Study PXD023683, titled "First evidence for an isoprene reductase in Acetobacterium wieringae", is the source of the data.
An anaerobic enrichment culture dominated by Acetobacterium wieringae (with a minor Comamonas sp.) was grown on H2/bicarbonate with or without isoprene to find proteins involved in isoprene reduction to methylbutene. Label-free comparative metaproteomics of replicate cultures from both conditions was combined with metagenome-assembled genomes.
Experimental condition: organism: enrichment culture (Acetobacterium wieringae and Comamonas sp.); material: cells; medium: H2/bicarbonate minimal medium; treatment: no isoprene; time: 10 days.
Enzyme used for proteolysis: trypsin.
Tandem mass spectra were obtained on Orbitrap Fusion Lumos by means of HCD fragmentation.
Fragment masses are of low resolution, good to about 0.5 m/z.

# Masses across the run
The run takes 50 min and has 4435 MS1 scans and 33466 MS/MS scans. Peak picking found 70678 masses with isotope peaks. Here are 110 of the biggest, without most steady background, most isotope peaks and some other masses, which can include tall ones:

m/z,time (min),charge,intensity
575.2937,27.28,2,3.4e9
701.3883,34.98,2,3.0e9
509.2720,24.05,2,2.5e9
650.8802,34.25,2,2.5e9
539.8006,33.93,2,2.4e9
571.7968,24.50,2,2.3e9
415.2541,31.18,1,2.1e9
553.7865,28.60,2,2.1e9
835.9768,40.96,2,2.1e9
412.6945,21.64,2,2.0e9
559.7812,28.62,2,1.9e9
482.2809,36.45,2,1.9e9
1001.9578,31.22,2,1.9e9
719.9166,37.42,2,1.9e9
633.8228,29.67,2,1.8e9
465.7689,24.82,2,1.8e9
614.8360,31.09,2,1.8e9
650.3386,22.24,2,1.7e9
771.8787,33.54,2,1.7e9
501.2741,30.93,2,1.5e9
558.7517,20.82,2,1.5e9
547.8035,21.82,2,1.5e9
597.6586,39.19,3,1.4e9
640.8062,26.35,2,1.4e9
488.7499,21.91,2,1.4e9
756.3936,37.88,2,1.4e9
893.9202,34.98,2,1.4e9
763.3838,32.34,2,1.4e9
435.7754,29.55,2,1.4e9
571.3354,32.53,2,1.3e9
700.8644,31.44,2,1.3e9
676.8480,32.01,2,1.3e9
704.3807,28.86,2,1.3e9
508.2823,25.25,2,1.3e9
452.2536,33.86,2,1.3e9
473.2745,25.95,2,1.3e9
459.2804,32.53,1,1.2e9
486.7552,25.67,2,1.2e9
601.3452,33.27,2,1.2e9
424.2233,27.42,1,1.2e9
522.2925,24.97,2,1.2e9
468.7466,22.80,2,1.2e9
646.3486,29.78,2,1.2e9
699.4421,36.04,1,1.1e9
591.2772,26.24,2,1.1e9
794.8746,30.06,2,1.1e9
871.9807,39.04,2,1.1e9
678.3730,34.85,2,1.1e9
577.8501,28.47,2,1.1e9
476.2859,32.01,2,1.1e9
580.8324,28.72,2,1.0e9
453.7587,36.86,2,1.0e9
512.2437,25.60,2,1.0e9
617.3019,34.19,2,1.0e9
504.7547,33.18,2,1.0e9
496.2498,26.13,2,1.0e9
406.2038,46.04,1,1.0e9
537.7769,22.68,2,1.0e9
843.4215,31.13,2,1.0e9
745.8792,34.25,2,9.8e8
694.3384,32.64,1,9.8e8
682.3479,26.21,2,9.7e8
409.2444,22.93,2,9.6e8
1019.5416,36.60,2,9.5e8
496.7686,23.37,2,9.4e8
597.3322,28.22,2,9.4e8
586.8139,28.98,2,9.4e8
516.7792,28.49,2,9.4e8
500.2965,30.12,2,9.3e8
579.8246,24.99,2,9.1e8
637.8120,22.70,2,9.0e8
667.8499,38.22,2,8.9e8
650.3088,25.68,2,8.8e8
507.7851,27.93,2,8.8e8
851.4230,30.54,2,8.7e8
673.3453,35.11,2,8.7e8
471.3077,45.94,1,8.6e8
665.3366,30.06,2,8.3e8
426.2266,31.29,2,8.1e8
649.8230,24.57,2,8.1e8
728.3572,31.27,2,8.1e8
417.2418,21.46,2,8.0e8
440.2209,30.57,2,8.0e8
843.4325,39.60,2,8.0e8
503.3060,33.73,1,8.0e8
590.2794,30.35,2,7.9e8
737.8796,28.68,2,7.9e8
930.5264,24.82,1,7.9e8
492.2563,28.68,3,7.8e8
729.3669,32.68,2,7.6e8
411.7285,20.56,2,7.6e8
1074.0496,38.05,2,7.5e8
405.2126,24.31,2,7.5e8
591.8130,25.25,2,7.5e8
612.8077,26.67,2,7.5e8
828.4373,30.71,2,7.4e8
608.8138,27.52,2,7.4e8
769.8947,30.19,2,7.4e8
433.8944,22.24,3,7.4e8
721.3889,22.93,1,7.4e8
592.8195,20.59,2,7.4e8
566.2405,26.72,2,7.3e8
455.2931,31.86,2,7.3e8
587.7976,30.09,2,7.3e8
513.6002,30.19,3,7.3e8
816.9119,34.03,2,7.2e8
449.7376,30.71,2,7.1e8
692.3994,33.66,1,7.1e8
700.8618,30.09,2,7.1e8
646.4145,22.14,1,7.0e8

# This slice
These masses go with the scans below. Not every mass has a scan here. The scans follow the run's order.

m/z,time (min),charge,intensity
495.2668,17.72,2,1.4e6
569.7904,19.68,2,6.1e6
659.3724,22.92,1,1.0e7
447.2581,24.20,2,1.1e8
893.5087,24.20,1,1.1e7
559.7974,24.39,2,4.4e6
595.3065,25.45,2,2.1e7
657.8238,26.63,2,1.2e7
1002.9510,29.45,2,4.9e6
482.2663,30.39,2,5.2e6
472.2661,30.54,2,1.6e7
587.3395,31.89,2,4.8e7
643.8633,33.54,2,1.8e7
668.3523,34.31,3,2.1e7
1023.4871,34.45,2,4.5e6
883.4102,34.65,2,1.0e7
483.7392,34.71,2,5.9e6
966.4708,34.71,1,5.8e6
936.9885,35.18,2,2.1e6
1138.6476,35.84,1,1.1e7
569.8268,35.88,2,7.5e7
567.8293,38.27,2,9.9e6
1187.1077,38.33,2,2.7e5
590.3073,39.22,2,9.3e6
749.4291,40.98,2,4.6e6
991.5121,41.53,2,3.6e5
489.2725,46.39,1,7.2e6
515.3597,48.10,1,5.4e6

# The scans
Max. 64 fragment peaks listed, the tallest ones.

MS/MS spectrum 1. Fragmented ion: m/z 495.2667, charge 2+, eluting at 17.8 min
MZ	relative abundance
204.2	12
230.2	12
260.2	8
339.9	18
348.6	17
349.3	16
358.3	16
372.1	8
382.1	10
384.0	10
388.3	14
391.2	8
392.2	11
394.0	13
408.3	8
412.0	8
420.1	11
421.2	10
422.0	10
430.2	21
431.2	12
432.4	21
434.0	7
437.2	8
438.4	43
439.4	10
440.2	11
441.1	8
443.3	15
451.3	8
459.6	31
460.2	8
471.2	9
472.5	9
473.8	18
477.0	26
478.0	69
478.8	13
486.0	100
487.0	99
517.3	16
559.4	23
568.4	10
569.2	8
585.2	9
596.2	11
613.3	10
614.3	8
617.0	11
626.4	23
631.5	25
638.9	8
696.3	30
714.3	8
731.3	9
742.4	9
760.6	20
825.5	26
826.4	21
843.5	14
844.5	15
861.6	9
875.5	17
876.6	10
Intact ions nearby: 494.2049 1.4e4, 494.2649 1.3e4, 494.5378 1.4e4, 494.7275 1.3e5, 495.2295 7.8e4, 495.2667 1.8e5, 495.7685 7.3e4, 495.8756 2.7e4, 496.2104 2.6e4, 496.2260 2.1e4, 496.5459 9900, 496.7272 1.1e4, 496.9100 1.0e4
ID: NDEDKKIK (confidence 99%)
Identified fragments: 230.2 b2+; 260.2 y2+; 388.3 y3+; 438.4 y7++; 486.0 prec-H2O++; 585.2 b5-NH3+; 631.5 y5+; 760.6 y6+; 825.5 b7-H2O+; 843.5 b7+; 875.5 y7+; 876.6 y7+ 13C

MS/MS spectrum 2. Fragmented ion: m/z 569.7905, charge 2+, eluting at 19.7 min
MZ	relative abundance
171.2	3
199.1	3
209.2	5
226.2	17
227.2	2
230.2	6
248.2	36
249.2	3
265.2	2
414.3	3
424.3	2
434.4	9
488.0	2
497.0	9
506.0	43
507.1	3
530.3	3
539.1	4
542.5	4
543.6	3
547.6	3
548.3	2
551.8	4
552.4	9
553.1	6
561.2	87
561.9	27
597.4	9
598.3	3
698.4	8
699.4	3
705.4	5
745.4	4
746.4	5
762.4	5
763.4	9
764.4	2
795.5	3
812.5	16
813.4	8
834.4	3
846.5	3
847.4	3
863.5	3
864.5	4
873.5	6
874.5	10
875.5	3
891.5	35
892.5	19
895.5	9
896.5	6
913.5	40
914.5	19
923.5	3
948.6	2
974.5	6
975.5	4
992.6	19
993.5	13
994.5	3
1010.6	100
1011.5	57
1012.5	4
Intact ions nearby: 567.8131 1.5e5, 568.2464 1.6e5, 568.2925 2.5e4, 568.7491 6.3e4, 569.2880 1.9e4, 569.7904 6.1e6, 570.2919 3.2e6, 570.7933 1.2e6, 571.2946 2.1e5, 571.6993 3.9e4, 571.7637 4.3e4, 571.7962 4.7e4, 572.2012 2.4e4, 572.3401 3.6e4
ID: KPTNTYGETK (confidence 99%)
Identified fragments: 209.2 b2-NH3+; 226.2 b2+; 230.2 y2-H2O+; 248.2 y2+; 424.3 b4-NH3+; 434.4 y4+; 497.0 b9++ or y9-H2O++; 506.0 y9++; 542.5 b5+; 561.2 prec-H2O++; 597.4 y5+; 598.3 y5+ 13C; 698.4 y6+; 699.4 y6+ 13C; 705.4 b6+; 745.4 b7-NH3+; 762.4 b7+; 795.5 y7-NH3+; 812.5 y7+; 813.4 y7+ 13C; 863.5 a8+; 873.5 b8-H2O+; 874.5 b8-NH3+; 875.5 b8-NH3+ 13C; 891.5 b8+; 892.5 b8+ 13C; 895.5 y8-H2O+; 913.5 y8+; 914.5 y8+ 13C; 974.5 b9-H2O+; 992.6 b9+; 1010.6 y9+; 1011.5 y9+ 13C

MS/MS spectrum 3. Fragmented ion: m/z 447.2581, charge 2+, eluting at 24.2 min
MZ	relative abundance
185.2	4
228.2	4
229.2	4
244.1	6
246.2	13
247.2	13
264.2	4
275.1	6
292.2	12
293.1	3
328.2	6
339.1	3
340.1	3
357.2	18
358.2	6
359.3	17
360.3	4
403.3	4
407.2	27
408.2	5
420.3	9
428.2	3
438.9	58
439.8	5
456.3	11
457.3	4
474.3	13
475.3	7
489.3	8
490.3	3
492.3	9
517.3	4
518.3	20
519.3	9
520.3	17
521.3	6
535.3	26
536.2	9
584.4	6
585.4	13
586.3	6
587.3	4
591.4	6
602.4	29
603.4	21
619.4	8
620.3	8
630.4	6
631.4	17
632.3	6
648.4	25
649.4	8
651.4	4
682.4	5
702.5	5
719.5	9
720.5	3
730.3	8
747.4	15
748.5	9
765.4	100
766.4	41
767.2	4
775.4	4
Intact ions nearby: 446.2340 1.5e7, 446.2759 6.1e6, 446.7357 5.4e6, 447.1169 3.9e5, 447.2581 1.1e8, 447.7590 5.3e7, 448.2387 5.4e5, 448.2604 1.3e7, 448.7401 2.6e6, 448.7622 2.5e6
ID: KYQDLVK (confidence 99%)
Identified fragments: 228.2 y2-H2O+; 246.2 y2+; 264.2 a2+; 275.1 b2-NH3+; 292.2 b2+; 359.3 y3+; 360.3 y3+ 13C; 403.3 b3-NH3+; 420.3 b3+; 456.3 y4-H2O+; 474.3 y4+; 517.3 b4-H2O+; 518.3 b4-NH3+; 519.3 b4-NH3+ 13C; 535.3 b4+; 536.2 b4+ 13C; 584.4 y5-H2O+; 585.4 y5-NH3+; 586.3 y5-NH3+ 13C; 602.4 y5+; 630.4 b5-H2O+; 631.4 b5-NH3+; 632.3 b5-NH3+ 13C; 648.4 b5+; 649.4 b5+ 13C; 719.5 a6+; 730.3 b6-NH3+; 747.4 b6+; 765.4 y6+; 766.4 y6+ 13C

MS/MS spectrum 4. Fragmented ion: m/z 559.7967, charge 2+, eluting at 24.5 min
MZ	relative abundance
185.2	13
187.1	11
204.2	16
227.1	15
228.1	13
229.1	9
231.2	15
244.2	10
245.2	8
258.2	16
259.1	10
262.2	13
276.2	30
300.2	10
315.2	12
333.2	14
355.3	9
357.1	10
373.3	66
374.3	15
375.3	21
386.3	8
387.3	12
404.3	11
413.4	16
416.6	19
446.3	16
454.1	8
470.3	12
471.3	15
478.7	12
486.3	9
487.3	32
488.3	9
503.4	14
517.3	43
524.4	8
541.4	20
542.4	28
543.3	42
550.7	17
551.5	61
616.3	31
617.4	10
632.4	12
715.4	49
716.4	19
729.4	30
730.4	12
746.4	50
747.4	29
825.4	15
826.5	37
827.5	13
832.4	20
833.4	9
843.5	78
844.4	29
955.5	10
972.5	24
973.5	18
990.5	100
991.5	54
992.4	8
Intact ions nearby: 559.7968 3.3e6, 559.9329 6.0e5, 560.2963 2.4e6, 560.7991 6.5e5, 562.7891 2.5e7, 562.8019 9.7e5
ID: KFQVENPEK (confidence 99%)
Identified fragments: 244.2 y4++; 258.2 b2-H2O+ or y2-H2O+; 276.2 y2+ or b2+; 355.3 y3-H2O+; 373.3 y3+; 374.3 y3+ 13C; 386.3 b3-H2O+; 387.3 b3-NH3+; 404.3 b3+; 470.3 y4-NH3+; 486.3 b4-NH3+; 487.3 y4+; 488.3 y4+ 13C; 503.4 b4+; 616.3 y5+; 617.4 y5+ 13C; 632.4 b5+; 715.4 y6+; 716.4 y6+ 13C; 729.4 b6-NH3+; 730.4 b6-NH3+ 13C; 746.4 b6+; 747.4 b6+ 13C; 825.4 b7-H2O+ or y7-H2O+; 826.5 b7-NH3+ or y7-NH3+; 843.5 y7+; 844.4 y7+ 13C; 955.5 b8-NH3+; 972.5 b8+; 990.5 y8+; 991.5 y8+ 13C

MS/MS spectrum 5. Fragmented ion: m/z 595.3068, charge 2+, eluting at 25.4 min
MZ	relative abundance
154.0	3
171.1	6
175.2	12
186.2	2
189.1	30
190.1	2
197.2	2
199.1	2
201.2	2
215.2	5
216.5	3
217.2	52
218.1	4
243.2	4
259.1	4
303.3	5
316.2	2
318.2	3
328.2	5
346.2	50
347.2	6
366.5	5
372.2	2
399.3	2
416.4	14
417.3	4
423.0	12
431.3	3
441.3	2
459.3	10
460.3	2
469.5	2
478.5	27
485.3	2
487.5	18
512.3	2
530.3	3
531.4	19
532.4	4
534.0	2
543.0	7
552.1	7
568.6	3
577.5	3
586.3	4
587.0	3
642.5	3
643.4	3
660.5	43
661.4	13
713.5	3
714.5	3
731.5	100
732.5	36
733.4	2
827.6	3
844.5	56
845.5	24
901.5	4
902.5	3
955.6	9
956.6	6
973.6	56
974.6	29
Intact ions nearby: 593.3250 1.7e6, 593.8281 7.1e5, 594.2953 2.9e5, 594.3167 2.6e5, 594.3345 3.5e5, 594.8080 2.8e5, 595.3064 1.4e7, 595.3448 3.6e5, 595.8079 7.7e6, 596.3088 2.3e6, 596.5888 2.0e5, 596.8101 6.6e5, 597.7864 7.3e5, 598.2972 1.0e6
ID: SEELAEDIKR (confidence 99%)
Identified fragments: 175.2 y1+; 189.1 a2+; 199.1 b2-H2O+; 217.2 b2+; 303.3 y2+; 318.2 a3+; 328.2 b3-H2O+; 346.2 b3+; 366.5 y6++; 399.3 y3-NH3+; 416.4 y3+; 417.3 y3+ 13C; 423.0 y7++; 431.3 a4+; 441.3 b4-H2O+; 459.3 b4+; 460.3 b4+ 13C; 478.5 y8-H2O++; 487.5 y8++; 512.3 b5-H2O+; 530.3 b5+; 531.4 y4+; 532.4 y4+ 13C; 642.5 y5-H2O+; 660.5 y5+; 661.4 y5+ 13C; 713.5 y6-H2O+; 714.5 y6-NH3+; 731.5 y6+; 732.5 y6+ 13C; 827.6 y7-NH3+; 844.5 y7+; 845.5 y7+ 13C; 955.6 y8-H2O+; 973.6 y8+; 974.6 y8+ 13C

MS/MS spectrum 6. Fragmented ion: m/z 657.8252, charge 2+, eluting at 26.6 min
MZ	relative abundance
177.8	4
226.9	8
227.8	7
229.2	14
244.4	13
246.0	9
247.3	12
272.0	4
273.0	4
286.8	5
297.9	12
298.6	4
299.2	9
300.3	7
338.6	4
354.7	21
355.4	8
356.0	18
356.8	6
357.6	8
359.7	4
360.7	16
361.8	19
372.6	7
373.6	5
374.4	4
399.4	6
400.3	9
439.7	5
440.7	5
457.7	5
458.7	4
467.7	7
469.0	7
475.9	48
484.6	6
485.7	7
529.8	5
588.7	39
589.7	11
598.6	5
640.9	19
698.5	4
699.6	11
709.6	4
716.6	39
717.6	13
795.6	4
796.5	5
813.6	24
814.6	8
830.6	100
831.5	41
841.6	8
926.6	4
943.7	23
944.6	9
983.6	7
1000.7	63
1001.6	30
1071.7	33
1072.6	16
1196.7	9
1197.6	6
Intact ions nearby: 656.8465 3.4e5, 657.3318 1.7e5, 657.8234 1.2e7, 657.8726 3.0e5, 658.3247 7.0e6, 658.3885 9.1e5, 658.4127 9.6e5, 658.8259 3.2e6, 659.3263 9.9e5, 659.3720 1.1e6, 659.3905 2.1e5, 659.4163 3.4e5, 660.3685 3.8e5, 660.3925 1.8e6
ID: ENAGLNQIDNAR (confidence 99%)
Identified fragments: 244.4 b2+; 355.4 b4-NH3+; 588.7 y5+; 589.7 y5+ 13C; 698.5 y6-H2O+; 699.6 y6-NH3+ or a7+; 709.6 b7-H2O+; 716.6 y6+; 717.6 y6+ 13C; 813.6 y7-NH3+; 814.6 y7-NH3+ 13C; 830.6 y7+; 831.5 y7+ 13C; 926.6 y8-NH3+; 943.7 y8+; 944.6 y8+ 13C; 983.6 y9-NH3+; 1000.7 y9+; 1001.6 y9+ 13C; 1071.7 y10+; 1072.6 y10+ 13C

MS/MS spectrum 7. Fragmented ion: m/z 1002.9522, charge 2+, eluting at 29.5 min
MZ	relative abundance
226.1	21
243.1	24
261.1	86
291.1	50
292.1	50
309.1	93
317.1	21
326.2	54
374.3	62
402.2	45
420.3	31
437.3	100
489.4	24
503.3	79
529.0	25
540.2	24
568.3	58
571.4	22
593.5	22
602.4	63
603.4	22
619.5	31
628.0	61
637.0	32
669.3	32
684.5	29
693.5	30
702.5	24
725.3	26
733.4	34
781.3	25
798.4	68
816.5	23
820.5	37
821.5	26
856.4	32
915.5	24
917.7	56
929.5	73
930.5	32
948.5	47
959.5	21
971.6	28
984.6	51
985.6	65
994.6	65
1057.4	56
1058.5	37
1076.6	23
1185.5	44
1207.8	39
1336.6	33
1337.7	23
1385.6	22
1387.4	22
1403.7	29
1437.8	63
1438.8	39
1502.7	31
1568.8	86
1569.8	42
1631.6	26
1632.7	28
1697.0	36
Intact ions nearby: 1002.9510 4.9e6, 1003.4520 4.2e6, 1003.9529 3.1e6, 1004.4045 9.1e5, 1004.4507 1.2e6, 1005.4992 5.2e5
ID: GNHQMTEMQQSMVEINK (confidence 99%)
Identified fragments: 243.1 y2-H2O+; 261.1 y2+; 291.1 b3-H2O+; 309.1 b3+; 374.3 y3+; 437.3 b4+; 503.3 y4+; 540.2 a5+; 568.3 b5+; 593.5 b10++; 602.4 y5+; 603.4 y5+ 13C; 637.0 b11++; 669.3 b6+; 702.5 b12++; 733.4 y6+; 781.3 b7-NH3+; 798.4 b7+; 816.5 b14++; 820.5 y7+; 917.7 y15++; 929.5 b8+; 930.5 b8+ 13C; 948.5 y8+; 1057.4 b9+; 1058.5 b9+ 13C; 1076.6 y9+; 1185.5 b10+; 1207.8 y10+; 1336.6 y11+; 1337.7 y11+ 13C; 1385.6 b12-H2O+; 1403.7 b12+; 1437.8 y12+; 1438.8 y12+ 13C; 1502.7 b13+; 1568.8 y13+; 1569.8 y13+ 13C; 1631.6 b14+; 1632.7 b14+ 13C; 1697.0 y14+

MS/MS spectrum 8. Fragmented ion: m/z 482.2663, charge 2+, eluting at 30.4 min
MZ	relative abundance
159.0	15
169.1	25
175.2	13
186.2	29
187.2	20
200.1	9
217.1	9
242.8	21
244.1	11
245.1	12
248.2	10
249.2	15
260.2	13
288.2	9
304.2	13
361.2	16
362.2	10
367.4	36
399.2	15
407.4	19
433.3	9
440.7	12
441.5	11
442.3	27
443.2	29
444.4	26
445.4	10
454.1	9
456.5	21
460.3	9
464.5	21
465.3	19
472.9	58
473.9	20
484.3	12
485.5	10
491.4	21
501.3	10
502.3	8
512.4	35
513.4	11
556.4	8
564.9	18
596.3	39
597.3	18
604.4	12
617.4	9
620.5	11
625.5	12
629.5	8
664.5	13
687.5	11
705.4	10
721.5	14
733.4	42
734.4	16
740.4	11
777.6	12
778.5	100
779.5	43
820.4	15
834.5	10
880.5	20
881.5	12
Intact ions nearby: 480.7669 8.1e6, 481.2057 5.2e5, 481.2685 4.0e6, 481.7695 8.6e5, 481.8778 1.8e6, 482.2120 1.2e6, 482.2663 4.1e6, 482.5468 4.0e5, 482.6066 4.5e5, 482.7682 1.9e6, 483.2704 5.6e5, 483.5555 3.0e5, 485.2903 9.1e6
ID: GQGGGSLFIK (confidence 95%)
Identified fragments: 169.1 b2-NH3+; 186.2 b2+; 260.2 y2+; 407.4 y3+; 472.9 prec-H2O++; 664.5 y6+; 721.5 y7+; 778.5 y8+; 779.5 y8+ 13C

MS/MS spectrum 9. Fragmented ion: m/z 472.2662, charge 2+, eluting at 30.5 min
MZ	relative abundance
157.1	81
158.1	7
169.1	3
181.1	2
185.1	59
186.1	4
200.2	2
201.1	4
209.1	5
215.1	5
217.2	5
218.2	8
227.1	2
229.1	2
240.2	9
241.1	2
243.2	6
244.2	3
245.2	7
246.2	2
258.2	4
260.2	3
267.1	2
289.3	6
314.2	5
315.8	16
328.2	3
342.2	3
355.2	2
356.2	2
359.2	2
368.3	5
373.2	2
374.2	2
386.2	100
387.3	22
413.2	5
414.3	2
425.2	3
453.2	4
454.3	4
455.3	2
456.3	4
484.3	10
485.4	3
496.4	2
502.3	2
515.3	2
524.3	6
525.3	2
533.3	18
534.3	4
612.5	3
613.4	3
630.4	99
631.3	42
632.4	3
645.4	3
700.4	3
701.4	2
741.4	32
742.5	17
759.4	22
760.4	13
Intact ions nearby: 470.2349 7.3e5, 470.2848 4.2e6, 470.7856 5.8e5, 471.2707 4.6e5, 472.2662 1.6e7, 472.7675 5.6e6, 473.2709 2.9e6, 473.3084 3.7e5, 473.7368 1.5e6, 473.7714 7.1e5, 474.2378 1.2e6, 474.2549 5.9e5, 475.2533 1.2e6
ID: ALEPFPAAK (confidence 99%)
Identified fragments: 157.1 a2+; 185.1 b2+; 200.2 y2-H2O+; 201.1 y2-NH3+; 218.2 y2+; 289.3 y3+; 314.2 b3+; 315.8 y6++; 386.2 y4+; 387.3 y4+ 13C; 515.3 y5-H2O+; 533.3 y5+; 534.3 y5+ 13C; 613.4 y6-NH3+; 630.4 y6+; 631.3 y6+ 13C; 759.4 y7+; 760.4 y7+ 13C

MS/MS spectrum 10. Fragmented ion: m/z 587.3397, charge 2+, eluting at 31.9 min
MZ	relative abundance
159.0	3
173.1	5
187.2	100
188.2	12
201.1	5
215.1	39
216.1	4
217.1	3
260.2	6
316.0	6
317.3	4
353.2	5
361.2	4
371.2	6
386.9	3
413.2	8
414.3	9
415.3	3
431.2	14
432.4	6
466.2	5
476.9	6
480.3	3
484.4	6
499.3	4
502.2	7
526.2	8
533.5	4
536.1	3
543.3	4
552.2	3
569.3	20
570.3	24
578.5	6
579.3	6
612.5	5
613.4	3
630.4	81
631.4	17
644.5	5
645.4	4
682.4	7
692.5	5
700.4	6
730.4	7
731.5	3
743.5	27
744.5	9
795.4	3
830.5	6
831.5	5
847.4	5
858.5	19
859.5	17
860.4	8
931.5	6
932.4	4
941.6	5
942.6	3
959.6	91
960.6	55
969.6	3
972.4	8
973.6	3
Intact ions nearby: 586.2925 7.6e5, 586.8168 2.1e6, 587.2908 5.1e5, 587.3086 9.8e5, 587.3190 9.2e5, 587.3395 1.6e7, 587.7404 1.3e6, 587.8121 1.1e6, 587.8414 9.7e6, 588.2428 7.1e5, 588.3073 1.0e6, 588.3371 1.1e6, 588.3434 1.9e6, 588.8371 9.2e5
ID: TITDIPTATLK (confidence 99%)
Identified fragments: 187.2 a2+; 215.1 b2+; 260.2 y2+; 361.2 y3+; 413.2 b4-H2O+; 414.3 y4-H2O+; 431.2 b4+; 526.2 b5-H2O+; 630.4 y6+; 631.4 y6+ 13C; 743.5 y7+; 744.5 y7+ 13C; 795.4 b8-H2O+; 858.5 y8+; 941.6 y9-H2O+; 942.6 y9-H2O+ 13C; 959.6 y9+; 960.6 y9+ 13C

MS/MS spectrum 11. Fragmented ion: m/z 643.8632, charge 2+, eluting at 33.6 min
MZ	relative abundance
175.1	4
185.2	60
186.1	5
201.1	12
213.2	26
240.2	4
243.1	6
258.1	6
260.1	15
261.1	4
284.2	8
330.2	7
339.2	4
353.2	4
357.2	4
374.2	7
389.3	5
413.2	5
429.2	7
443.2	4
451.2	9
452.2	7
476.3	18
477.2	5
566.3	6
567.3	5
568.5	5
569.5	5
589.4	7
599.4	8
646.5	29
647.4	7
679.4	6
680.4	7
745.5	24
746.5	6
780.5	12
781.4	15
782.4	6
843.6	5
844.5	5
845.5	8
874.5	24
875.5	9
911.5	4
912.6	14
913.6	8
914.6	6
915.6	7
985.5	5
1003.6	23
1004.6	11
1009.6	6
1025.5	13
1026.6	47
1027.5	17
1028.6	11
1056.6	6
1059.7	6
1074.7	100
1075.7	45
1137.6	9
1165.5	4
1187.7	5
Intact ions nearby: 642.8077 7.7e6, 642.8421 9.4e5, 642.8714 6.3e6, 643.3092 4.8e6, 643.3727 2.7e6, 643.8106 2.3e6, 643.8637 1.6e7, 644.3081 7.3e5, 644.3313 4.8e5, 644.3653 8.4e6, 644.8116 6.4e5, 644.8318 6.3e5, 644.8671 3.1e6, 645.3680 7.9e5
ID: VIAEEVGLSLEK (confidence 98%)
Identified fragments: 185.2 a2+; 213.2 b2+; 258.1 y2-H2O+; 284.2 b3+; 389.3 y3+; 413.2 b4+; 476.3 y4+; 477.2 y4+ 13C; 589.4 y5+; 646.5 y6+; 647.4 y6+ 13C; 680.4 b7-H2O+; 745.5 y7+; 746.5 y7+ 13C; 874.5 y8+; 875.5 y8+ 13C; 985.5 y9-H2O+; 1003.6 y9+; 1004.6 y9+ 13C; 1056.6 y10-H2O+; 1074.7 y10+; 1075.7 y10+ 13C; 1187.7 y11+

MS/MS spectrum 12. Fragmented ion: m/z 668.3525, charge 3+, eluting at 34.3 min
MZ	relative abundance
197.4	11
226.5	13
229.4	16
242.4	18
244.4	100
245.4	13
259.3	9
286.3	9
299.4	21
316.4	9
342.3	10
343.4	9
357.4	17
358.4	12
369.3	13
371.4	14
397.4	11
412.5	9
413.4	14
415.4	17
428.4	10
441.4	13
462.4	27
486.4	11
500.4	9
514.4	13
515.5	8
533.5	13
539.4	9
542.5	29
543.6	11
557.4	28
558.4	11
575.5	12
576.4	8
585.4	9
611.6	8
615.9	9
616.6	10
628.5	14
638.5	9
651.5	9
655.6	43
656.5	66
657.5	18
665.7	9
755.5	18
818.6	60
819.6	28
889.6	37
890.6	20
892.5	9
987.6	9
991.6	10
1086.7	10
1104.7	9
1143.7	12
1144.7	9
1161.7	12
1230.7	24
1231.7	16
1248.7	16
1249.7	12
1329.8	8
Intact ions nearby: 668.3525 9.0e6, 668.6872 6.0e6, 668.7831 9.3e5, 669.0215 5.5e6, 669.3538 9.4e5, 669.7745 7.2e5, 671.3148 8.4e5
ID: AAVEEGVVSGGGTAYINAIPK (confidence 99%)
Identified fragments: 242.4 b3+; 244.4 y2+; 357.4 y3+; 371.4 b4+; 428.4 y4+; 441.4 b10-H2O++; 500.4 b5+; 539.4 b6-H2O+; 542.5 y5+; 543.6 y5+ 13C; 557.4 b6+; 558.4 b6+ 13C; 628.5 a7+; 638.5 b7-H2O+ or y6-NH3+; 655.6 y6+; 656.5 b7+; 657.5 b7+ 13C; 755.5 b8+; 818.6 y7+; 819.6 y7+ 13C; 889.6 y8+; 890.6 y8+ 13C; 1104.7 y11+; 1161.7 y12+; 1248.7 y13+; 1249.7 y13+ 13C; 1329.8 y14-H2O+

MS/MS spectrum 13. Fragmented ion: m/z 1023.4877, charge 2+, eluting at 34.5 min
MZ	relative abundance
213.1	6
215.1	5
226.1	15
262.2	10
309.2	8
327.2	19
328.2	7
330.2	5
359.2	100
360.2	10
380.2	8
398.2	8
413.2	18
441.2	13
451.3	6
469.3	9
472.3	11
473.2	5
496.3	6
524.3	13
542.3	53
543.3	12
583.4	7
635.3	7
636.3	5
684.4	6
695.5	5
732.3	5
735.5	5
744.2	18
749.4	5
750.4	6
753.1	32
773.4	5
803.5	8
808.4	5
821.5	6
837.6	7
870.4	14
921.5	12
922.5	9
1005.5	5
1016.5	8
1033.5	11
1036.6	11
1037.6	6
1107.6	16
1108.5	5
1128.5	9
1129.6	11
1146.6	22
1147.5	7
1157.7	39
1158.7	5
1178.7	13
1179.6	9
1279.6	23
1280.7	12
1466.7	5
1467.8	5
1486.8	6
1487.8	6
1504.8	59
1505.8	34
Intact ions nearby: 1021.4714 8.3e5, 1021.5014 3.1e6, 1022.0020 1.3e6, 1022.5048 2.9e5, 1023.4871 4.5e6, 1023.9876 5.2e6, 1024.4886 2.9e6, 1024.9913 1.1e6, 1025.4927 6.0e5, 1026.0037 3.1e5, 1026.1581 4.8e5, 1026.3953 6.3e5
ID: (-17.03)-QTDLTPQTAANTADYIPDK (confidence 99%)
Identified fragments: 213.1 b2+; 262.2 y2+; 328.2 b3+; 359.2 y3+; 360.2 y3+ 13C; 413.2 a4+; 441.2 b4+; 472.3 y4+; 524.3 b5-H2O+; 542.3 b5+; 543.3 b5+ 13C; 635.3 y5+; 695.5 y13-H2O++; 732.3 y6-H2O+; 749.4 b7-H2O+; 753.1 y14++; 803.5 y15++ or y7-H2O+; 821.5 y7+; 921.5 b9-H2O+; 922.5 y8+; 1036.6 y9+; 1037.6 y9+ 13C; 1107.6 y10+; 1108.5 y10+ 13C; 1178.7 y11+; 1179.6 y11+ 13C; 1279.6 y12+; 1280.7 y12+ 13C; 1486.8 y14-H2O+; 1504.8 y14+; 1505.8 y14+ 13C

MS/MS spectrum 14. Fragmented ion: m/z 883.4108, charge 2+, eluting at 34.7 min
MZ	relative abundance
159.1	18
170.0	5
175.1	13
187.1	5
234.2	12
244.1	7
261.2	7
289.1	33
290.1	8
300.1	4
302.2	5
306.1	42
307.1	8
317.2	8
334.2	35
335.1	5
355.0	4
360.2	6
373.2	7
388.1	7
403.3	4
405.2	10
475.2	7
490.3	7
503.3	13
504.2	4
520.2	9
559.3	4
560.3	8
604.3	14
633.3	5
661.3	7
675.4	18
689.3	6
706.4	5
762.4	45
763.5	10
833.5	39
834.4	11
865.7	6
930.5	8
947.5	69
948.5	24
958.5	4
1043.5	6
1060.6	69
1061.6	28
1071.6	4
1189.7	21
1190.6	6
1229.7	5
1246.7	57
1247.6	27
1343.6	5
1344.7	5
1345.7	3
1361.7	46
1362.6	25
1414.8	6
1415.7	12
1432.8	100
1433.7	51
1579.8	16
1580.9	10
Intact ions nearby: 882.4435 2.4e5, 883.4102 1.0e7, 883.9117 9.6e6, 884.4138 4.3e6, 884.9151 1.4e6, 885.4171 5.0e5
ID: WFADGELNASANSLDR (confidence 99%)
Identified fragments: 175.1 y1+; 306.1 a2+; 317.2 b2-NH3+; 334.2 b2+; 403.3 y3+; 405.2 b3+; 490.3 y4+; 503.3 b4-NH3+; 504.2 b4-NH3+ 13C; 520.2 b4+; 559.3 b5-H2O+; 560.3 b5-NH3+; 604.3 y5+; 675.4 y6+; 689.3 b6-NH3+; 706.4 b6+; 762.4 y7+; 763.5 y7+ 13C; 833.5 y8+; 834.4 y8+ 13C; 930.5 y9-NH3+; 947.5 y9+; 948.5 y9+ 13C; 1043.5 y10-NH3+; 1060.6 y10+; 1061.6 y10+ 13C; 1189.7 y11+; 1190.6 y11+ 13C; 1229.7 y12-NH3+; 1246.7 y12+; 1247.6 y12+ 13C; 1343.6 y13-H2O+; 1344.7 y13-NH3+; 1361.7 y13+; 1362.6 y13+ 13C; 1414.8 y14-H2O+; 1415.7 y14-NH3+; 1432.8 y14+; 1433.7 y14+ 13C; 1579.8 y15+; 1580.9 y15+ 13C

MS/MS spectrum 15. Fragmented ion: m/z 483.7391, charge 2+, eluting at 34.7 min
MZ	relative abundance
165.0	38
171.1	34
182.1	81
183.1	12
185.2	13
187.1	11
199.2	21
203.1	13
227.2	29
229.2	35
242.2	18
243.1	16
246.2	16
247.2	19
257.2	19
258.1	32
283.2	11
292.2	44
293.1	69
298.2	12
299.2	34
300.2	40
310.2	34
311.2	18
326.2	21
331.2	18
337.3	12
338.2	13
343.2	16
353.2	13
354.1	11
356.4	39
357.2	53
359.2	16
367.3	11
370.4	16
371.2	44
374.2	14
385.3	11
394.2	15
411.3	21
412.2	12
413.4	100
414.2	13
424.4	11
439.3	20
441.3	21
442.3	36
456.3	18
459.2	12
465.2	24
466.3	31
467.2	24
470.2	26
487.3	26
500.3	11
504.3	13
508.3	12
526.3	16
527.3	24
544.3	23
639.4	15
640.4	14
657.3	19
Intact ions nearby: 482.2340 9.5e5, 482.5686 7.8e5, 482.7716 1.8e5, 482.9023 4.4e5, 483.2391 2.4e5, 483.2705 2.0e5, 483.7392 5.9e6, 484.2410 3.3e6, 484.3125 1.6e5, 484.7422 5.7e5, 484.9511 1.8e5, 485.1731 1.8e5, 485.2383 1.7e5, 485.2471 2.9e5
ID: GIQGMGLQY (confidence 99%)
Identified fragments: 171.1 b2+; 182.1 y1+; 292.2 y2-H2O+; 299.2 b3+; 310.2 y2+; 338.2 b4-H2O+; 356.4 b4+; 470.2 b5-NH3+; 487.3 b5+; 526.3 b6-H2O+; 527.3 b6-NH3+; 544.3 b6+; 639.4 b7-H2O+; 657.3 b7+

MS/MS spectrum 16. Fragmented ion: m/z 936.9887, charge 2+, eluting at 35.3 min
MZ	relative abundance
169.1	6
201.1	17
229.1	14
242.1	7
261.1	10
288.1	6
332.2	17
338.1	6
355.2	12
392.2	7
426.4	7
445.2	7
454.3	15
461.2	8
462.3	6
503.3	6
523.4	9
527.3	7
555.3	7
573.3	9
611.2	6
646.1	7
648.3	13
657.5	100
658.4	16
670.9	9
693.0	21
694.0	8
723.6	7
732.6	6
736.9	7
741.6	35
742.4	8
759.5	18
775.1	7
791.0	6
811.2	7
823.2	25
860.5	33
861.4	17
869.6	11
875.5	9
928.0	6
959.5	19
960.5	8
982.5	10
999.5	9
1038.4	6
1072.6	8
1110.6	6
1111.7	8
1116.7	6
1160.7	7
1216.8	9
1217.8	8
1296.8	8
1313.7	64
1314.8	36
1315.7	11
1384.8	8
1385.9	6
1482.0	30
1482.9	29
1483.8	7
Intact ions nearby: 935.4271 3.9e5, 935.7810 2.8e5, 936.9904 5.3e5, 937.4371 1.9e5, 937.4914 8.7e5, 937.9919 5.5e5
ID: DLYPAPGSLVTGEQLQGK (confidence 99%)
Identified fragments: 201.1 a2+; 229.1 b2+; 332.2 y3+; 392.2 b3+; 445.2 y4+; 461.2 a4+; 555.3 y5-H2O+; 573.3 y5+; 648.3 y13-H2O++; 657.5 y13++; 693.0 y14++; 732.6 y15-H2O++; 741.6 y15++; 759.5 y7+; 823.2 y16++; 860.5 y8+; 861.4 y8+ 13C; 928.0 prec-H2O++; 959.5 y9+; 960.5 y9+ 13C; 1072.6 y10+; 1216.8 y12+; 1217.8 y12+ 13C; 1296.8 y13-NH3+; 1313.7 y13+; 1314.8 y13+ 13C; 1384.8 y14+; 1385.9 y14+ 13C; 1482.0 y15+; 1482.9 y15+ 13C

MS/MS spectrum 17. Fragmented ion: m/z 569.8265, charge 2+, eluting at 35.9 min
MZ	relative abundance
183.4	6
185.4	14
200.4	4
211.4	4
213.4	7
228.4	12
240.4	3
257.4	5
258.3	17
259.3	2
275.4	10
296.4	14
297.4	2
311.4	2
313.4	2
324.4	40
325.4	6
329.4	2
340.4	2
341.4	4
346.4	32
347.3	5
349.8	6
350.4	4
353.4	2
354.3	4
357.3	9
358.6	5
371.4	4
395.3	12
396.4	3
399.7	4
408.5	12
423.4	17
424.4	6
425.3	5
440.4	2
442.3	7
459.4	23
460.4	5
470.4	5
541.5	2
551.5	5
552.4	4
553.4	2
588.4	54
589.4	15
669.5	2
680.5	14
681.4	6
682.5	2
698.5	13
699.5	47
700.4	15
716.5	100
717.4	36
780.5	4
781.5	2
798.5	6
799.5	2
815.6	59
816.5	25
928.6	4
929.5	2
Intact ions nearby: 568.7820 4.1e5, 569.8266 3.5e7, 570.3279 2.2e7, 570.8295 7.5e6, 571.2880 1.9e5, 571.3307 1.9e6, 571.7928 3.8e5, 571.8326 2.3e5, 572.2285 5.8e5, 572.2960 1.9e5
ID: (-17.03)-QVIVQEIAQK (confidence 99%)
Identified fragments: 258.3 y2-NH3+; 275.4 y2+; 296.4 a3+; 324.4 b3+; 329.4 y3-NH3+; 346.4 y3+; 395.3 a4+; 408.5 y7++; 423.4 b4+; 424.4 b4+ 13C; 442.3 y4-NH3+; 459.4 y4+; 460.4 y4+ 13C; 551.5 b5+; 588.4 y5+; 589.4 y5+ 13C; 680.5 b6+; 681.4 b6+ 13C; 698.5 y6-H2O+; 699.5 y6-NH3+; 700.4 y6-NH3+ 13C; 716.5 y6+; 717.4 y6+ 13C; 798.5 y7-NH3+; 799.5 y7-NH3+ 13C; 815.6 y7+; 816.5 y7+ 13C; 928.6 y8+; 929.5 y8+ 13C

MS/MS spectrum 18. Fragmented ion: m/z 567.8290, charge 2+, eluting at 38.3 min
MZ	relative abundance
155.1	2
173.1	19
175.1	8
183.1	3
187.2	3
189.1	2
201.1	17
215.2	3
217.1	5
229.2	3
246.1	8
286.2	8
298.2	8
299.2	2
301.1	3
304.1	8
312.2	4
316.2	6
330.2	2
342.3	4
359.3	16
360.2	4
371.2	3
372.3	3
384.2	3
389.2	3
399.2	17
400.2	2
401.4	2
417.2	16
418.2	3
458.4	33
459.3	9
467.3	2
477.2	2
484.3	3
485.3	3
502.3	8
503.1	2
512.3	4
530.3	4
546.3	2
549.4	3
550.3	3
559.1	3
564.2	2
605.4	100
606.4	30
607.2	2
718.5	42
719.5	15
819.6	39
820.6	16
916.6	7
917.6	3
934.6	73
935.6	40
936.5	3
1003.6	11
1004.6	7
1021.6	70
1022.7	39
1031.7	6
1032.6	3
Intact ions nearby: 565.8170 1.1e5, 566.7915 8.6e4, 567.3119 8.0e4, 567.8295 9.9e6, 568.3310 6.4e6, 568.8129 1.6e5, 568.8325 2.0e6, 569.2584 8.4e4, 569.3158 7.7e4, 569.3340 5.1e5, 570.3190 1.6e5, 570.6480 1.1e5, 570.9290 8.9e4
ID: LSDTLFVLAR (confidence 99%)
Identified fragments: 173.1 a2+; 175.1 y1+; 183.1 b2-H2O+; 201.1 b2+; 229.2 y2-NH3+; 246.1 y2+; 298.2 b3-H2O+; 316.2 b3+; 342.3 y3-NH3+; 359.3 y3+; 360.2 y3+ 13C; 389.2 a4+; 399.2 b4-H2O+; 417.2 b4+; 418.2 b4+ 13C; 458.4 y4+; 459.3 y4+ 13C; 512.3 b5-H2O+; 530.3 b5+; 605.4 y5+; 606.4 y5+ 13C; 718.5 y6+; 719.5 y6+ 13C; 819.6 y7+; 820.6 y7+ 13C; 916.6 y8-H2O+; 934.6 y8+; 935.6 y8+ 13C; 1003.6 y9-H2O+; 1021.6 y9+; 1022.7 y9+ 13C

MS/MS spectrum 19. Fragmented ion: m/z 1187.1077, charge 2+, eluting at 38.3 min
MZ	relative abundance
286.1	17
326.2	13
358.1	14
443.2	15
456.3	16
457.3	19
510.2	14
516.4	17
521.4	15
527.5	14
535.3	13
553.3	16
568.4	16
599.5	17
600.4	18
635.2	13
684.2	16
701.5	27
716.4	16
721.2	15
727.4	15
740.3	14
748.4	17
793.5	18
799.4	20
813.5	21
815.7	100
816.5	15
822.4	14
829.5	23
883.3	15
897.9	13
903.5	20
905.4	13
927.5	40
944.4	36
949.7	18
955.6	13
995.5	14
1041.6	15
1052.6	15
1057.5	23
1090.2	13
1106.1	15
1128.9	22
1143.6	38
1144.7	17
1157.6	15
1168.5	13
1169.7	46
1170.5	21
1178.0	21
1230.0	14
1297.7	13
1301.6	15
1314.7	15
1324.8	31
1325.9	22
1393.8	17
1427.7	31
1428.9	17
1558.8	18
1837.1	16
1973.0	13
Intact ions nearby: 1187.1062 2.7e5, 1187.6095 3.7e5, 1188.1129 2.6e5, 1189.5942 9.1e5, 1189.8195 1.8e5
ID: TLAVSTNQMLQEIDQANQQIK (confidence 90%)
Identified fragments: 286.1 b3+; 516.4 y4+; 701.5 y6+; 829.5 y7+; 927.5 y8-NH3+; 944.4 y8+; 1041.6 b10-H2O+; 1057.5 y9+; 1169.7 b11-H2O+ or y10-NH3+; 1178.0 prec-H2O++; 1297.7 y11-NH3+; 1314.7 y11+; 1427.7 y12+; 1558.8 y13+

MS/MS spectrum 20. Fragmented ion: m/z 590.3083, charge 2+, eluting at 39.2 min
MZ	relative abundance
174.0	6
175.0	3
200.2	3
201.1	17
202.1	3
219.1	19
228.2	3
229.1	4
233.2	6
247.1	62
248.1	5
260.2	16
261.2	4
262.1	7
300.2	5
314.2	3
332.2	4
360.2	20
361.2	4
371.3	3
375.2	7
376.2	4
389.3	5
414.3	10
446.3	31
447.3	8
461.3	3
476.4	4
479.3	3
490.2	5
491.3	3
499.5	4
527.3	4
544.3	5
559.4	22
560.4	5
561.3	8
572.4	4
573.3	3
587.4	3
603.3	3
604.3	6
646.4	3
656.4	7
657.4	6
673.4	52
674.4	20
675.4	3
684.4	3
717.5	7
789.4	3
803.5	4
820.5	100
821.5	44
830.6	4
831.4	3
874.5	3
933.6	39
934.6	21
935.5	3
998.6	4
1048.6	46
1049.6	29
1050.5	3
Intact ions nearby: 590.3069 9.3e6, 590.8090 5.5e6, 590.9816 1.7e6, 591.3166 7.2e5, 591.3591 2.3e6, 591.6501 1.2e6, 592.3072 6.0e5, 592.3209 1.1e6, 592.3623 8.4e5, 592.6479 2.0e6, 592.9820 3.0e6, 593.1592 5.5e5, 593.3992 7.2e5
ID: MDIFNIGEIK (confidence 99%)
Identified fragments: 219.1 a2+; 229.1 b2-H2O+; 247.1 b2+; 260.2 y2+; 332.2 a3+; 360.2 b3+; 361.2 b3+ 13C; 371.3 y3-H2O+; 389.3 y3+; 446.3 y4+; 447.3 y4+ 13C; 479.3 a4+; 559.4 y5+; 560.4 y5+ 13C; 603.3 b5-H2O+; 604.3 b5-NH3+; 656.4 y6-NH3+; 673.4 y6+; 674.4 y6+ 13C; 803.5 y7-NH3+; 820.5 y7+; 821.5 y7+ 13C; 933.6 y8+; 934.6 y8+ 13C; 1048.6 y9+; 1049.6 y9+ 13C

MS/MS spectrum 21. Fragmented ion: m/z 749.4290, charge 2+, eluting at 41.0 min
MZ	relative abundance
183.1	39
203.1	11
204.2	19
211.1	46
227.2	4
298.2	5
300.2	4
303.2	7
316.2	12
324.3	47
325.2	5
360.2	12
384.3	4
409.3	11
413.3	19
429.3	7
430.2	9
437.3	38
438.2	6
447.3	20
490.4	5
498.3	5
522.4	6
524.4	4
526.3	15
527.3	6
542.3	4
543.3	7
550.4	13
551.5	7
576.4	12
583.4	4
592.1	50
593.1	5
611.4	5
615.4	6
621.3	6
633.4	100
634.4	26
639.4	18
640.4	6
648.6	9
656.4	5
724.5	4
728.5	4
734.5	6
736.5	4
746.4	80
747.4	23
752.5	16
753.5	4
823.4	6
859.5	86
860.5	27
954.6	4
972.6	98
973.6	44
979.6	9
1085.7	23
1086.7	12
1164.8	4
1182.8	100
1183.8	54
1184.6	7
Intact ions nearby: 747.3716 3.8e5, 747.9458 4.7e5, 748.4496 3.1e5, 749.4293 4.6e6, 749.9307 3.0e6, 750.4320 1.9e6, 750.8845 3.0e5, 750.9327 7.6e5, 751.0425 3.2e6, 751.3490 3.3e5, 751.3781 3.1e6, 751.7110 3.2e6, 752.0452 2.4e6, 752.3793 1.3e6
ID: SDIPILLLGESGVGK (confidence 99%)
Identified fragments: 203.1 b2+; 204.2 y2+; 298.2 b3-H2O+; 303.2 y3+; 316.2 b3+; 360.2 y4+; 413.3 b4+; 429.3 y5-H2O+; 430.2 y9++ or y5-NH3+; 447.3 y5+; 498.3 a5+; 526.3 b5+; 527.3 b5+ 13C; 576.4 y6+; 592.1 y12++; 611.4 a6+; 615.4 y7-H2O+; 621.3 b6-H2O+; 633.4 y7+; 634.4 y7+ 13C; 639.4 b6+; 640.4 b6+ 13C; 648.6 y13++; 724.5 a7+; 728.5 y8-H2O+; 734.5 b7-H2O+; 746.4 y8+; 747.4 y8+ 13C; 752.5 b7+; 753.5 b7+ 13C; 859.5 y9+; 860.5 y9+ 13C; 954.6 y10-H2O+; 972.6 y10+; 973.6 y10+ 13C; 1085.7 y11+; 1086.7 y11+ 13C; 1164.8 y12-H2O+; 1182.8 y12+; 1183.8 y12+ 13C

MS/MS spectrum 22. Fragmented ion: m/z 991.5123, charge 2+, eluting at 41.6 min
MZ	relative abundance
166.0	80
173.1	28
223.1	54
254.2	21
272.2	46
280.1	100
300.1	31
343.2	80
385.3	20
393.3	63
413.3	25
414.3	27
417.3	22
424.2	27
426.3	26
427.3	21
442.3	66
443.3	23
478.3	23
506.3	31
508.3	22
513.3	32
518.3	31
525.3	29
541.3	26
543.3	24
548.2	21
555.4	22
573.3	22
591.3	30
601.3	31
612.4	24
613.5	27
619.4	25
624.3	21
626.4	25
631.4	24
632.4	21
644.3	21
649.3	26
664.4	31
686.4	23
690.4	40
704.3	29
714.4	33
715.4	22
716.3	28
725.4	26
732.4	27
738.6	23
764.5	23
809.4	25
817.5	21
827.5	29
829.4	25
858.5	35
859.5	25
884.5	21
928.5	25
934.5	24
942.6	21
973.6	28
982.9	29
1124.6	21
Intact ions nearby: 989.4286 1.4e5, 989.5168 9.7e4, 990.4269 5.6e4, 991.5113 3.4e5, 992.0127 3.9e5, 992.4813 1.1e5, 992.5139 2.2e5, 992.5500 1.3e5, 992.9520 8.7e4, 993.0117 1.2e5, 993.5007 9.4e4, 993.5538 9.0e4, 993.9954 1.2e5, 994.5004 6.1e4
ID: none found

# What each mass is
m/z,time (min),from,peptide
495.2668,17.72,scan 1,NDEDKKIK
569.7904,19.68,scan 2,KPTNTYGETK
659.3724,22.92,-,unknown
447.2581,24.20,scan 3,KYQDLVK
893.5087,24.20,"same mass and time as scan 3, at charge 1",KYQDLVK
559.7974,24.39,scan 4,KFQVENPEK
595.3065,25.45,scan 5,SEELAEDIKR
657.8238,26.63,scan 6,ENAGLNQIDNAR
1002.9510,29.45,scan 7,GNHQMTEMQQSMVEINK
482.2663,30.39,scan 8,GQGGGSLFIK
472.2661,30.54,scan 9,ALEPFPAAK
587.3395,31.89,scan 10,TITDIPTATLK
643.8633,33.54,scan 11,VIAEEVGLSLEK
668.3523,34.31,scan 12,AAVEEGVVSGGGTAYINAIPK
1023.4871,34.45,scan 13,(-17.03)-QTDLTPQTAANTADYIPDK
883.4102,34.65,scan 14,WFADGELNASANSLDR
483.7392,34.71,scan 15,GIQGMGLQY
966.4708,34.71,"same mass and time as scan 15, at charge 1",GIQGMGLQY
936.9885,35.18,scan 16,DLYPAPGSLVTGEQLQGK
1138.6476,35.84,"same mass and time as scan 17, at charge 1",(-17.03)-QVIVQEIAQK
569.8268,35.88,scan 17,(-17.03)-QVIVQEIAQK
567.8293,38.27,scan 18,LSDTLFVLAR
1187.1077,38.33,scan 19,TLAVSTNQMLQEIDQANQQIK
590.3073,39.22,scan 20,MDIFNIGEIK
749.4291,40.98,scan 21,SDIPILLLGESGVGK
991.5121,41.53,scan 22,unknown
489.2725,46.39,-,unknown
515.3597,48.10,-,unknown